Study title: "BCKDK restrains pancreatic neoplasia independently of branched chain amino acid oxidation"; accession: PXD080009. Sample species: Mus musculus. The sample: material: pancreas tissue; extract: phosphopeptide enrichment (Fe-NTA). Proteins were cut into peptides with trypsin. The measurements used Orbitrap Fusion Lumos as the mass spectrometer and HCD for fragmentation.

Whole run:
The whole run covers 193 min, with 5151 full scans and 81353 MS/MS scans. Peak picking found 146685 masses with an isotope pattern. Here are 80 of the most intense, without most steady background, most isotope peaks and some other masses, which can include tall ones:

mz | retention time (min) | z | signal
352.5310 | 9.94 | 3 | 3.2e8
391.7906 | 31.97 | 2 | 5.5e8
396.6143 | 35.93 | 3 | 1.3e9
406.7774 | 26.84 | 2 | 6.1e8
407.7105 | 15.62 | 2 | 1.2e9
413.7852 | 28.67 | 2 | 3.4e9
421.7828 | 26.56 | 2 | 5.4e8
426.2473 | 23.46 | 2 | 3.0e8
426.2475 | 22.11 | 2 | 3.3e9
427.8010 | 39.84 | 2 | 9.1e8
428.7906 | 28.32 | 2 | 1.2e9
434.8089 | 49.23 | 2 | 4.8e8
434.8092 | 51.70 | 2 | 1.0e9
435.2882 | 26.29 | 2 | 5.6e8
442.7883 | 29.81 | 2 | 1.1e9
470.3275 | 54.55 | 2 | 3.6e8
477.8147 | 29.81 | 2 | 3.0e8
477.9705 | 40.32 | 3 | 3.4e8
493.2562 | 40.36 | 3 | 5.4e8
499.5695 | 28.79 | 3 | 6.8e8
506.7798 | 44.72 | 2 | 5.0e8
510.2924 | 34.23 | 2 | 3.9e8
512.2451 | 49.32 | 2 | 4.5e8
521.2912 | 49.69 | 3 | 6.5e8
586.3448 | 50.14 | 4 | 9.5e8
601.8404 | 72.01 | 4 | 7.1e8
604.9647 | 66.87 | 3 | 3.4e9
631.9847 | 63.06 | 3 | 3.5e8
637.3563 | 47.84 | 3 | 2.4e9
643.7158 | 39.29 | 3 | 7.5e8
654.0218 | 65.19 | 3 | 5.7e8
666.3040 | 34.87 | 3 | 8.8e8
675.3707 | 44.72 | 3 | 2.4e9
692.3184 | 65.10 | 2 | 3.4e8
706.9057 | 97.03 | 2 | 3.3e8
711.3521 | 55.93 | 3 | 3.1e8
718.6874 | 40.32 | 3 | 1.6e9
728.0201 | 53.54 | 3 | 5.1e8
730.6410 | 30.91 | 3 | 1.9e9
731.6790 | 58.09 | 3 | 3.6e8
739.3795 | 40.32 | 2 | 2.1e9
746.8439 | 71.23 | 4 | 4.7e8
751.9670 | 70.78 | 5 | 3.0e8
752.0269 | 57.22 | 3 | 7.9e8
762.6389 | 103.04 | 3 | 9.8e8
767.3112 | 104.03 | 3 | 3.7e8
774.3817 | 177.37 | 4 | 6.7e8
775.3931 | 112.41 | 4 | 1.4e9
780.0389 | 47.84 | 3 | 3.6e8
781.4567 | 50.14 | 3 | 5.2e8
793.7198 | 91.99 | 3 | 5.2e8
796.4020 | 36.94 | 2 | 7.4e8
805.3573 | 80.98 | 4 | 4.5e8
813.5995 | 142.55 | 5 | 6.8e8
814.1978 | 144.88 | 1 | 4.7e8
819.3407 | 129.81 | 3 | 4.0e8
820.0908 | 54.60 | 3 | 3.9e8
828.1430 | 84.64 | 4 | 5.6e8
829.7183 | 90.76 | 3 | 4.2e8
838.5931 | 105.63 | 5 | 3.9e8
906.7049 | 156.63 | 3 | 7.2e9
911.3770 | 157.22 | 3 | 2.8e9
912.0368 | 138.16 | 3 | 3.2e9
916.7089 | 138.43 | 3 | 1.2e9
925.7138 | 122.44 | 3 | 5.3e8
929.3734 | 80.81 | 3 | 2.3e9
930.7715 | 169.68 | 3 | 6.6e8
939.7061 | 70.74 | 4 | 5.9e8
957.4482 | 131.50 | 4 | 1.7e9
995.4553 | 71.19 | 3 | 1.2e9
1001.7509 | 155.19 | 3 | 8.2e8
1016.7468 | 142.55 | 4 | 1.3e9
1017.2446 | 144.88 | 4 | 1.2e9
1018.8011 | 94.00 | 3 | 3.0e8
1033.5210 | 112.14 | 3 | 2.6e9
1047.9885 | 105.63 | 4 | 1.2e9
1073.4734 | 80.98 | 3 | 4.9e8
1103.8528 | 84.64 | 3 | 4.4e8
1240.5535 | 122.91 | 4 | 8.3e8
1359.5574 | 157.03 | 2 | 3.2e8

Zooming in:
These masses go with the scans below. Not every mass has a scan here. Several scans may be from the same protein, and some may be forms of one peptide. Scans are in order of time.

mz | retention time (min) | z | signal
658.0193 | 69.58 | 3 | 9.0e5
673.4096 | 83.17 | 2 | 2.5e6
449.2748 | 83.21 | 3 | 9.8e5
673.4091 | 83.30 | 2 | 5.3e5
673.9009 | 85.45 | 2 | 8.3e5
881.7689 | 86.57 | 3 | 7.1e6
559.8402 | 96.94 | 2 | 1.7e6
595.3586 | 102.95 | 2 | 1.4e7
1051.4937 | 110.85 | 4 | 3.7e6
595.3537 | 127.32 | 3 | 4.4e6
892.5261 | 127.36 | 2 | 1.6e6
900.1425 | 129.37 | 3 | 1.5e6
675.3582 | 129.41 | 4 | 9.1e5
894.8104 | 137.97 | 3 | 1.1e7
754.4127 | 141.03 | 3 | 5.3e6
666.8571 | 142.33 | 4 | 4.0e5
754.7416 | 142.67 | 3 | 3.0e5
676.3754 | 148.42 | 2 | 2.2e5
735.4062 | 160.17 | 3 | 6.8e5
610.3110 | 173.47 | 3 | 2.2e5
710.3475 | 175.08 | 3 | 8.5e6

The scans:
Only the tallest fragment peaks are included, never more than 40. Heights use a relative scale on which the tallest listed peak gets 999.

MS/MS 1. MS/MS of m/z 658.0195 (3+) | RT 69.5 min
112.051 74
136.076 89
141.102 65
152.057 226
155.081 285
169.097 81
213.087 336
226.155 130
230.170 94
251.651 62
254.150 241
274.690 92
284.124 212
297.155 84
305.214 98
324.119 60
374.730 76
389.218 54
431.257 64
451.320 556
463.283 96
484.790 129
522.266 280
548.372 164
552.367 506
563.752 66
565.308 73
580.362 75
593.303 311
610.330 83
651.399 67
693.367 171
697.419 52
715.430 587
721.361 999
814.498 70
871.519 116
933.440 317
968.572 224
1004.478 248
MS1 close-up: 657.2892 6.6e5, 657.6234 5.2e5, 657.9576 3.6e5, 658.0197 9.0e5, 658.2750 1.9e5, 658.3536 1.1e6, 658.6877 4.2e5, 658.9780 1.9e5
Explained peaks:
451.320  y1
552.367  y2
715.430  y3
814.498  y4
871.519  y5
968.572  y6
484.790  y6++
522.266  b2
593.303  b3
721.361  b4
933.440  b6
1004.478  b7
697.419  y3-H2O
565.308  a3
693.367  a4
141.102  int AP-CO
155.081  int PG
169.097  int AP
213.087  int PD
254.150  int PGV
284.124  int PDA
297.155  int AQP
136.076  immonium Y
305.214  tag ion
Peptide: [TMTpro]-GC[Carbamidomethyl]AQPDAPGVYTK[TMTpro] (99%)

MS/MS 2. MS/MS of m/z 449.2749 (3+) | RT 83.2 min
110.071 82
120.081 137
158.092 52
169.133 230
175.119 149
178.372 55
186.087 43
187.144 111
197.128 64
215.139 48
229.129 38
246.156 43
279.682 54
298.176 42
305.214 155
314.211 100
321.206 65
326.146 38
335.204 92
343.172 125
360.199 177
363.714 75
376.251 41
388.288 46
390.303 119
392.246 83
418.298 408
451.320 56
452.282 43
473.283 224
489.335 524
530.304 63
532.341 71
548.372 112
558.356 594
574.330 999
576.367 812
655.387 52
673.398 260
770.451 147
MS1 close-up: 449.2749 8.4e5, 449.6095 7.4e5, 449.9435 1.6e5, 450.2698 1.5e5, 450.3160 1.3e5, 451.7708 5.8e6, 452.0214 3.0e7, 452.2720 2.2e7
Explained peaks:
175.119  y1
246.156  y2
360.199  y3
473.283  y4
574.330  y5
673.398  y6
770.451  y7
418.298  b1
489.335  b2
576.367  b3
158.092  y1-NH3
229.129  y2-NH3
343.172  y3-NH3
655.387  y6-H2O
558.356  b3-H2O
390.303  a1
548.372  a3
169.133  int PV-CO
186.087  int NA
187.144  int TL-CO
197.128  int PV
215.139  int TL
298.176  int PVT
305.214  tag ion
Peptide: [TMTpro]-LASPVTLNAR (99%)

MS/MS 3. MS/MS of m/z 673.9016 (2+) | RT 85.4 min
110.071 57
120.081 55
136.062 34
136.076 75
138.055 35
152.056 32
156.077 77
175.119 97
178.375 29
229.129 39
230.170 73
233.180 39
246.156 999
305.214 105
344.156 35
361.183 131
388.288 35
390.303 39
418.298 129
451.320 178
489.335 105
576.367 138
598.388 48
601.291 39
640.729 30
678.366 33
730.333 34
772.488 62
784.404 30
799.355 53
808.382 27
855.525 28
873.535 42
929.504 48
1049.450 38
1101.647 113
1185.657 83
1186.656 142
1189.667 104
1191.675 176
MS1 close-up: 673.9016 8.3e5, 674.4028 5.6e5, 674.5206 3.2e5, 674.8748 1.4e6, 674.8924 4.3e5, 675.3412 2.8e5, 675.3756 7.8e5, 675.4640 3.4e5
Relative to scan 2, this peptide measures about 0.99 Da heavier. Recurring here: scan 2's b1, b2, b3, y1 and y2. Moved by the same mass: scan 2's y3 to 361.183.
Explained peaks:
175.119  y1
246.156  y2
361.183  y3
929.504  y9
418.298  b1
489.335  b2
576.367  b3
772.488  b5
873.535  b6
1101.647  b8
229.129  y2-NH3
344.156  y3-NH3
855.525  b6-H2O
390.303  a1
305.214  tag ion
Peptide: [TMTpro]-LASPVTLN[Deamidated]AR (99%)

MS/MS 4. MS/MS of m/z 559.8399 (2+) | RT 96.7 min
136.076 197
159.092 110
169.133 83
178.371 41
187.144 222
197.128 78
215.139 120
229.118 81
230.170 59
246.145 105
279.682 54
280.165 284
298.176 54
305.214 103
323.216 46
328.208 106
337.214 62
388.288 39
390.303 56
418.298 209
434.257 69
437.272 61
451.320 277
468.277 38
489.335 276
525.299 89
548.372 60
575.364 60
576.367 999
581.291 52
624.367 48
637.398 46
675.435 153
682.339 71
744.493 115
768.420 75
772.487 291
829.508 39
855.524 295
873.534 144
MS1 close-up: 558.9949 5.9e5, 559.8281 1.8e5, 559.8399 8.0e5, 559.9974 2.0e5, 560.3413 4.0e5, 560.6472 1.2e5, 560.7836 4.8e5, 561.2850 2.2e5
Against scan 2, the neutral mass is about 227.14 Da lighter. Recurring here: that scan's b1, b2 and b3. Moved by the same mass: that scan's y4 to 246.145 (y2 here).
Explained peaks:
246.145  y2
418.298  b1
489.335  b2
576.367  b3
772.487  b5
873.534  b6
229.118  y2-NH3
525.299  y5-H2O
855.524  b6-H2O
390.303  a1
548.372  a3
744.493  a5
169.133  int PV-CO
187.144  int TL-CO
197.128  int PV
215.139  int TL
280.165  int PVT-H2O
298.176  int PVT
305.214  tag ion
Peptide: [TMTpro]-LASPVTLN (98%)

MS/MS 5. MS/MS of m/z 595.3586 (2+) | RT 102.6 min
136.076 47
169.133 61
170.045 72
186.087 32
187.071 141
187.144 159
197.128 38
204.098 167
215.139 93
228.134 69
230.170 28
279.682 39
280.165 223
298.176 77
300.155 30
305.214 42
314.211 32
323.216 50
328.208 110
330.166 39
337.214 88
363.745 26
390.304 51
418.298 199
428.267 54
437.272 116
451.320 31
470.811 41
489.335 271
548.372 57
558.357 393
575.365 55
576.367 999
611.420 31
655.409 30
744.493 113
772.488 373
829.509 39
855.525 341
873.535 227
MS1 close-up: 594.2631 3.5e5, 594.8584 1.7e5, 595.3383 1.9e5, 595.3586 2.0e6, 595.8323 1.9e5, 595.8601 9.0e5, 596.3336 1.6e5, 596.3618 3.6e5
Against scan 4, this peptide measures about 71.04 Da heavier. Recurring here: that scan's b1, b2, b3, b5 and b6.
Explained peaks:
204.098  y2
418.298  b1
489.335  b2
576.367  b3
772.488  b5
873.535  b6
186.087  y2-H2O
187.071  y2-NH3
300.155  y3-NH3
558.357  b3-H2O
655.409  b4-H2O
855.525  b6-H2O
390.304  a1
548.372  a3
744.493  a5
169.133  int PV-CO
187.144  int TL-CO
197.128  int PV
215.139  int TL
228.134  int LN
280.165  int PVT-H2O
298.176  int PVT
305.214  tag ion
Peptide: [TMTpro]-LASPVTLNA (99%)

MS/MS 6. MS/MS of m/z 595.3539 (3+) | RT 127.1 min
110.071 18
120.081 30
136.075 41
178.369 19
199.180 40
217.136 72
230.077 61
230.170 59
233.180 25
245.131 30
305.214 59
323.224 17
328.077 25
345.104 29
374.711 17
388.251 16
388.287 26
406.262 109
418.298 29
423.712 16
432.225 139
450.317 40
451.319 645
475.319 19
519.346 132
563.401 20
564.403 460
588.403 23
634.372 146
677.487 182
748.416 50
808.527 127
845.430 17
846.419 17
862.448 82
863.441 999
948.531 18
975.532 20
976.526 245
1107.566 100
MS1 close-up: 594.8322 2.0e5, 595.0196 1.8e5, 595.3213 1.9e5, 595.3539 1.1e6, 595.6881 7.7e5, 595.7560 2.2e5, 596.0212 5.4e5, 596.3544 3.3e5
Explained peaks:
451.319  y1
564.403  y2
677.487  y3
808.527  y4
406.262  b1
519.346  b2
634.372  b3
748.416  b4
863.441  b5
976.526  b6
1107.566  b7
845.430  b5-H2O
846.419  b5-NH3
948.531  a6
217.136  int IM-CO
230.077  int DN
245.131  int IM
345.104  int DND
305.214  tag ion
Peptide: [TMTpro]-TLDNDIMLIK[TMTpro] (99%)

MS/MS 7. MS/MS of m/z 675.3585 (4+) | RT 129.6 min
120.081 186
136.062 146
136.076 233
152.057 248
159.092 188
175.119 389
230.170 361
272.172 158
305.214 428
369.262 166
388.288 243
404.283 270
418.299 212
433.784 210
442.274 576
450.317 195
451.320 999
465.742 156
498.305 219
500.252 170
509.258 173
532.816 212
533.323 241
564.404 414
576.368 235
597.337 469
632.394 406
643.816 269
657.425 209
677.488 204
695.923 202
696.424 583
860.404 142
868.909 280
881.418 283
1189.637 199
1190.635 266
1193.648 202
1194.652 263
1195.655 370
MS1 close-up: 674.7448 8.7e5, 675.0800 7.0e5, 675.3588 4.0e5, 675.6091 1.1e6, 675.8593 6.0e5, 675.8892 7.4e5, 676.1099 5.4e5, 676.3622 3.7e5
Against scan 6, this peptide measures about 914.37 Da heavier. Shared peaks include scan 6's y1, y2 and y3.
Explained peaks:
451.320  y1
564.404  y2
677.488  y3
442.274  b1
465.742  b5++
509.258  b6++
881.418  b12++
500.252  b6-H2O++
643.816  b8-H2O++
136.076  immonium Y
159.092  immonium W
305.214  tag ion
Peptide: [TMTpro]-HPNYNSWTLDNDIM[Oxidation]LIK[TMTpro] (90%)

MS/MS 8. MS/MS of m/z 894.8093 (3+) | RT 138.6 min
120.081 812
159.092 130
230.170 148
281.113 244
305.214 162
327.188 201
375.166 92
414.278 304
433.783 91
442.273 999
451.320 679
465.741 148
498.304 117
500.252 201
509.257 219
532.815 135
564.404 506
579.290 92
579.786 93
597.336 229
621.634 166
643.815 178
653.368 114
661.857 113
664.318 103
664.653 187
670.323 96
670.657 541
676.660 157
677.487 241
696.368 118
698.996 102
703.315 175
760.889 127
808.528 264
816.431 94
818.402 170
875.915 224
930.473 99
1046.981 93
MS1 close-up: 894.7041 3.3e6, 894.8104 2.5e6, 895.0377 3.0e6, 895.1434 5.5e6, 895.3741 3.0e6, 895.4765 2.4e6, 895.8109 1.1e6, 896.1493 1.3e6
Against scan 7, this peptide measures about 16.00 Da lighter. Shared peaks include that scan's b1, b5++, b6++, y1, y2 and y3.
Explained peaks:
451.320  y1
564.404  y2
677.487  y3
808.528  y4
442.273  b1
653.368  b3
327.188  b3++
816.431  b4
930.473  b5
465.741  b5++
509.257  b6++
500.252  b6-H2O++
643.815  b8-H2O++
414.278  a1
375.166  int PNY
159.092  immonium W
305.214  tag ion
Peptide: [TMTpro]-HPNYNSWTLDNDIMLIK[TMTpro] (99%)

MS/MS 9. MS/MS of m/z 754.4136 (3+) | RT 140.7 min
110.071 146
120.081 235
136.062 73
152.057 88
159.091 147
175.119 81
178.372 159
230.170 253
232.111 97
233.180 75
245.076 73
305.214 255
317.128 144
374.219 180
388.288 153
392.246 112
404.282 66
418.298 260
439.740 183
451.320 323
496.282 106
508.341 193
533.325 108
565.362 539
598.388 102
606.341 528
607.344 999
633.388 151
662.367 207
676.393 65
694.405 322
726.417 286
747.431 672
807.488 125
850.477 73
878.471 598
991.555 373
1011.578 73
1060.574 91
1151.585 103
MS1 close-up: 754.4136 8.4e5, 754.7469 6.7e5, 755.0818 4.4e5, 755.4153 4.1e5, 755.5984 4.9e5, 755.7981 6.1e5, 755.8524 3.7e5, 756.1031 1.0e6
Explained peaks:
451.320  y1
508.341  y2
565.362  y3
694.405  y4
807.488  y5
1011.578  y7
418.298  b1
633.388  b3
747.431  b4
878.471  b5
991.555  b6
1151.585  b7
676.393  y4-H2O
850.477  a5
317.128  int C[Carbamidomethyl]VG
120.081  immonium F
305.214  tag ion
Peptide: [TMTpro]-ITNNMIC[Carbamidomethyl]VGFLEGGK[TMTpro] (99%)

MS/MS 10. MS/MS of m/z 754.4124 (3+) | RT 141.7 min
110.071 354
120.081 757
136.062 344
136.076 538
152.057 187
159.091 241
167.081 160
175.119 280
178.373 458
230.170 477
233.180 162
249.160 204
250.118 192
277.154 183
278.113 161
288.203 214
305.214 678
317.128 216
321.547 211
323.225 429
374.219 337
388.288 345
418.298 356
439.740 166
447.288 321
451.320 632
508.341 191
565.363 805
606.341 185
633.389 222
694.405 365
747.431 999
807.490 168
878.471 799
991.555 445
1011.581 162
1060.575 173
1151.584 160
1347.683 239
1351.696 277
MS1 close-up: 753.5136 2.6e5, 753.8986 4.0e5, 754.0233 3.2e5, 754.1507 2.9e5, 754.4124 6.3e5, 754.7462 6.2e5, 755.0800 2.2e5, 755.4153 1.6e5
Same precursor as scan 9. Shared peaks include that scan's b6, b7, y1, y2, y3, y4, y5 and y7.
Explained peaks:
451.320  y1
508.341  y2
565.363  y3
694.405  y4
807.490  y5
1011.581  y7
418.298  b1
633.389  b3
747.431  b4
878.471  b5
991.555  b6
1151.584  b7
317.128  int C[Carbamidomethyl]VG
120.081  immonium F
305.214  tag ion
Peptide: [TMTpro]-ITNNMIC[Carbamidomethyl]VGFLEGGK[TMTpro] (99%)

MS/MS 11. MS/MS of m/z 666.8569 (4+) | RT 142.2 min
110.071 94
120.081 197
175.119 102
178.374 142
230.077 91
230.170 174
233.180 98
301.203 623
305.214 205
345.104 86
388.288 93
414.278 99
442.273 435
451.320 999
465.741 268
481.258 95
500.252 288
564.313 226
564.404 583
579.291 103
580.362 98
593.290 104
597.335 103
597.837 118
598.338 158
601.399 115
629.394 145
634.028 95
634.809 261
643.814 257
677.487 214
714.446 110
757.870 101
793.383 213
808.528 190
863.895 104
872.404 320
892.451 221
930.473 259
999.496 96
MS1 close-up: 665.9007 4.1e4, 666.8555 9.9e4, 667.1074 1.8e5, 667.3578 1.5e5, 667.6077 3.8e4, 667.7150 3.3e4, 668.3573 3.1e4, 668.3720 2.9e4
Relative to scan 8, the neutral mass is about 18.01 Da lighter. Shared peaks include scan 8's b1, b5, b5++, y1, y2, y3 and y4. Shifted by that mass, divided by the ion's charge: that scan's b6++ to 500.252.
Explained peaks:
451.320  y1
564.404  y2
677.487  y3
808.528  y4
442.273  b1
930.473  b5
465.741  b5++
999.496  b6
500.252  b6++
593.290  b7++
643.814  b8++
757.870  b10++
872.404  b12++
634.809  b8-H2O++
863.895  b12-NH3++
414.278  a1
230.077  int DN
345.104  int DND
110.071  immonium H
305.214  tag ion
Peptide: [TMTpro]-HPNYNS[Dehydrated]WTLDNDIMLIK[TMTpro] (90%)

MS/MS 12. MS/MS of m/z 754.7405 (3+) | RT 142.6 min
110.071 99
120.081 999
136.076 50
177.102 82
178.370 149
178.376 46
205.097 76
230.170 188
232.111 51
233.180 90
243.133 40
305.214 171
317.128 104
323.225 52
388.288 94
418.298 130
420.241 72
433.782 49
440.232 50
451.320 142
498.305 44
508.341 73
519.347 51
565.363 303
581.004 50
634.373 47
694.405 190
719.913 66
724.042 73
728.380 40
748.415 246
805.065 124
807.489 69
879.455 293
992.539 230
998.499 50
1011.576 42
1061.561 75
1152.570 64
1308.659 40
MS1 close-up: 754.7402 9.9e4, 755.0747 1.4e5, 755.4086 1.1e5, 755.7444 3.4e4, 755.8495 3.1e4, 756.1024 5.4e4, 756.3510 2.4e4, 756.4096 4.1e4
Compared with scan 9, this peptide measures about 0.98 Da heavier. Recurring here: that scan's b1, y1, y2, y3, y4, y5 and y7. Moved by the same mass: scan 9's b3 to 634.373, b4 to 748.415, b5 to 879.455, b6 to 992.539, b7 to 1152.570.
Explained peaks:
451.320  y1
508.341  y2
565.363  y3
694.405  y4
807.489  y5
1011.576  y7
418.298  b1
519.347  b2
634.373  b3
748.415  b4
879.455  b5
992.539  b6
1152.570  b7
1308.659  b9
177.102  int GF-CO
205.097  int GF
243.133  int LE
317.128  int C[Carbamidomethyl]VG
120.081  immonium F
305.214  tag ion
Peptide: [TMTpro]-ITN[Deamidated]NMIC[Carbamidomethyl]VGFLEGGK[TMTpro] (95%)

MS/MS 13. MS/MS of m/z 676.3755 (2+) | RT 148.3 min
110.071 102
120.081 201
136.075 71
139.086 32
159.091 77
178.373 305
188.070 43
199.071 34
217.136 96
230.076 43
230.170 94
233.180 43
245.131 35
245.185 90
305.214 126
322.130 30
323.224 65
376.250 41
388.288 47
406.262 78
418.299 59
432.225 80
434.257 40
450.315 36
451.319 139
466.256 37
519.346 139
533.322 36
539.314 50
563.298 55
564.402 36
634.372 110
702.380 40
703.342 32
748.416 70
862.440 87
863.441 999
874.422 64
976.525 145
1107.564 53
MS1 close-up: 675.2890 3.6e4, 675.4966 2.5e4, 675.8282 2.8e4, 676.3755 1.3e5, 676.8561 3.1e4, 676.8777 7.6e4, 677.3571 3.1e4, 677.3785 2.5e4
Against scan 6, this peptide measures about 432.30 Da lighter. The peaks in common include scan 6's b1, b2, b3, b4, b5, b6 and b7. Moved by the same mass: that scan's y3 to 245.185 (y2 here).
Explained peaks:
245.185  y2
406.262  b1
519.346  b2
634.372  b3
748.416  b4
863.441  b5
976.525  b6
1107.564  b7
217.136  int IM-CO
230.076  int DN
245.131  int IM
305.214  tag ion
Peptide: [TMTpro]-TLDNDIMLI (99%)

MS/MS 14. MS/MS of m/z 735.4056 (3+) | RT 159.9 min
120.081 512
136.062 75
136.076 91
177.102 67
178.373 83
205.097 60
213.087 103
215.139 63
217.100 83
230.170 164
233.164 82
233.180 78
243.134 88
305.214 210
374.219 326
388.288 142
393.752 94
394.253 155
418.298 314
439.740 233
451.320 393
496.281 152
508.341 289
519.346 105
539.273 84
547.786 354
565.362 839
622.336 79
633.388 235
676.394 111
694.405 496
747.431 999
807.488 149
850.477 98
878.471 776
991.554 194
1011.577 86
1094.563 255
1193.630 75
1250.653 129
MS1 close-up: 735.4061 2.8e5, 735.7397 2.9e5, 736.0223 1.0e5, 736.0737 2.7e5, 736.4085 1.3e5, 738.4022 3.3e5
Against scan 10, the neutral mass is about 57.02 Da lighter. The peaks in common include scan 10's b5, b6, y1, y2, y3, y4, y5 and y7. Moved by the same mass: that scan's b7 to 1094.563.
Explained peaks:
451.320  y1
508.341  y2
565.362  y3
694.405  y4
807.488  y5
1011.577  y7
418.298  b1
519.346  b2
633.388  b3
747.431  b4
878.471  b5
991.554  b6
1094.563  b7
1193.630  b8
1250.653  b9
676.394  y4-H2O
850.477  a5
177.102  int GF-CO
205.097  int GF
215.139  int LE-CO
217.100  int IC
243.134  int LE
120.081  immonium F
305.214  tag ion
Peptide: [TMTpro]-ITNNMICVGFLEGGK[TMTpro] (99%)

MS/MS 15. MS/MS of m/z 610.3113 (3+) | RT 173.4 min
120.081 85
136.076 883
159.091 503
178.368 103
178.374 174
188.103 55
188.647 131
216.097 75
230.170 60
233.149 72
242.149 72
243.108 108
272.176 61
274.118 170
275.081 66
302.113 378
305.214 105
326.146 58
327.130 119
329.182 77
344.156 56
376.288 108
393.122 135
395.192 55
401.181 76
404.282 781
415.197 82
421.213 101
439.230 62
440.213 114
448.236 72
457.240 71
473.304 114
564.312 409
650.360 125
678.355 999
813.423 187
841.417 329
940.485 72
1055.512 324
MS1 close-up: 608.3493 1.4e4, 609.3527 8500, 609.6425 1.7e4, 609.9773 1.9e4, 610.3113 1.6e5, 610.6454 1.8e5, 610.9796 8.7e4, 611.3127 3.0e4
Explained peaks:
233.149  y2
404.282  b1
564.312  b2
678.355  b3
841.417  b4
940.485  b5
1055.512  b6
329.182  y3-H2O
457.240  y4-H2O
376.288  a1
650.360  a3
813.423  a4
188.103  int NT-CO
216.097  int NT
242.149  int IQ
243.108  int QN
274.118  int DW-CO
275.081  int C[Carbamidomethyl]N
302.113  int DW
326.146  int QNT-H2O
344.156  int QNT
401.181  int VDW
415.197  int DWI
136.076  immonium Y
159.091  immonium W
305.214  tag ion
Peptide: [TMTpro]-VC[Carbamidomethyl]NYVDWIQNTI (99%)

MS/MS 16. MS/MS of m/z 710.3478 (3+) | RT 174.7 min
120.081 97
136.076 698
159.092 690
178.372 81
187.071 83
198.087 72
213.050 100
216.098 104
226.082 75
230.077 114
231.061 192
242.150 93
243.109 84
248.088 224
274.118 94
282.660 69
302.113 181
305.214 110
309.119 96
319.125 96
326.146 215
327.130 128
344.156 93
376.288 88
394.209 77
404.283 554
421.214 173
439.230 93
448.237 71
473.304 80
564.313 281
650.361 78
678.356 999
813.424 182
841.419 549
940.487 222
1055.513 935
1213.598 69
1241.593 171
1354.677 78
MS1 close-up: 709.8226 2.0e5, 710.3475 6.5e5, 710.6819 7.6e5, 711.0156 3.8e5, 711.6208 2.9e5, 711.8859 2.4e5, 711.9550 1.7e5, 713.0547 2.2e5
Compared with scan 15, the neutral mass is about 300.11 Da heavier. Recurring here: scan 15's b1, b2, b3, b4, b5 and b6.
Explained peaks:
248.088  y2
319.125  y3
404.283  b1
564.313  b2
678.356  b3
841.419  b4
940.487  b5
1055.513  b6
1241.593  b7
1354.677  b8
230.077  y2-H2O
231.061  y2-NH3
376.288  a1
650.361  a3
813.424  a4
1213.598  a7
187.071  int AD
198.087  int NT-H2O
216.098  int NT
242.150  int IQ
243.109  int QN
274.118  int DW-CO
302.113  int DW
326.146  int QNT-H2O
344.156  int QNT
136.076  immonium Y
159.092  immonium W
305.214  tag ion
Peptide: [TMTpro]-VC[Carbamidomethyl]NYVDWIQNTIADN (99%)

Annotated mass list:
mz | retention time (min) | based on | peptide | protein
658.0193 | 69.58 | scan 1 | [TMTpro]-GC[Carbamidomethyl]AQPDAPGVYTK[TMTpro] | Prss2
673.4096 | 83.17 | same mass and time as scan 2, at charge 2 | [TMTpro]-LASPVTLNAR | Prss2 (or a close relative)
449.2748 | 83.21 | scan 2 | [TMTpro]-LASPVTLNAR | Prss2 (or a close relative)
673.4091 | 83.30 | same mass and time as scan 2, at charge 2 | [TMTpro]-LASPVTLNAR | Prss2 (or a close relative)
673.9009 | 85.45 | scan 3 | [TMTpro]-LASPVTLN[Deamidated]AR | Prss2 (or a close relative)
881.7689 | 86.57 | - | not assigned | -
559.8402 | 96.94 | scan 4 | [TMTpro]-LASPVTLN | Prss2 (or a close relative)
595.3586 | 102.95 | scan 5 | [TMTpro]-LASPVTLNA | Prss2 (or a close relative)
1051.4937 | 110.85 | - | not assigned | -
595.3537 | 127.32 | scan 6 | [TMTpro]-TLDNDIMLIK[TMTpro] | Prss2
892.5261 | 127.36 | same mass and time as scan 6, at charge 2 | [TMTpro]-TLDNDIMLIK[TMTpro] | Prss2
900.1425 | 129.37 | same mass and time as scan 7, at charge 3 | [TMTpro]-HPNYNSWTLDNDIM[Oxidation]LIK[TMTpro] | Prss2
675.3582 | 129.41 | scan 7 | [TMTpro]-HPNYNSWTLDNDIM[Oxidation]LIK[TMTpro] | Prss2
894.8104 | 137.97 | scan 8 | [TMTpro]-HPNYNSWTLDNDIMLIK[TMTpro] | Prss2
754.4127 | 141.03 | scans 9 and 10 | [TMTpro]-ITNNMIC[Carbamidomethyl]VGFLEGGK[TMTpro] | Prss2 (or a close relative)
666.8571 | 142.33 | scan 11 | [TMTpro]-HPNYNS[Dehydrated]WTLDNDIMLIK[TMTpro] | Prss2
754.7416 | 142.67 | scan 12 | [TMTpro]-ITN[Deamidated]NMIC[Carbamidomethyl]VGFLEGGK[TMTpro] | Prss2 (or a close relative)
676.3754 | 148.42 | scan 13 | [TMTpro]-TLDNDIMLI | Prss2
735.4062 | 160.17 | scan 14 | [TMTpro]-ITNNMICVGFLEGGK[TMTpro] | Prss2 (or a close relative)
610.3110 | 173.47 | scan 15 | [TMTpro]-VC[Carbamidomethyl]NYVDWIQNTI | Prss2 (or a close relative)
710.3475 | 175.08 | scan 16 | [TMTpro]-VC[Carbamidomethyl]NYVDWIQNTIADN | Prss2

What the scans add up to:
- Scans 1, 2, 3, 4, 5, 6, 7, 8, 9, 10, 11, 12, 13, 14, 15 and 16: 10 peptides of Anionic trypsin-2 (Prss2, P07146). These scans cover residues 96-122, 179-193 and 219-246 of its 246 residues. 5 of the peptides could also come from a close relative.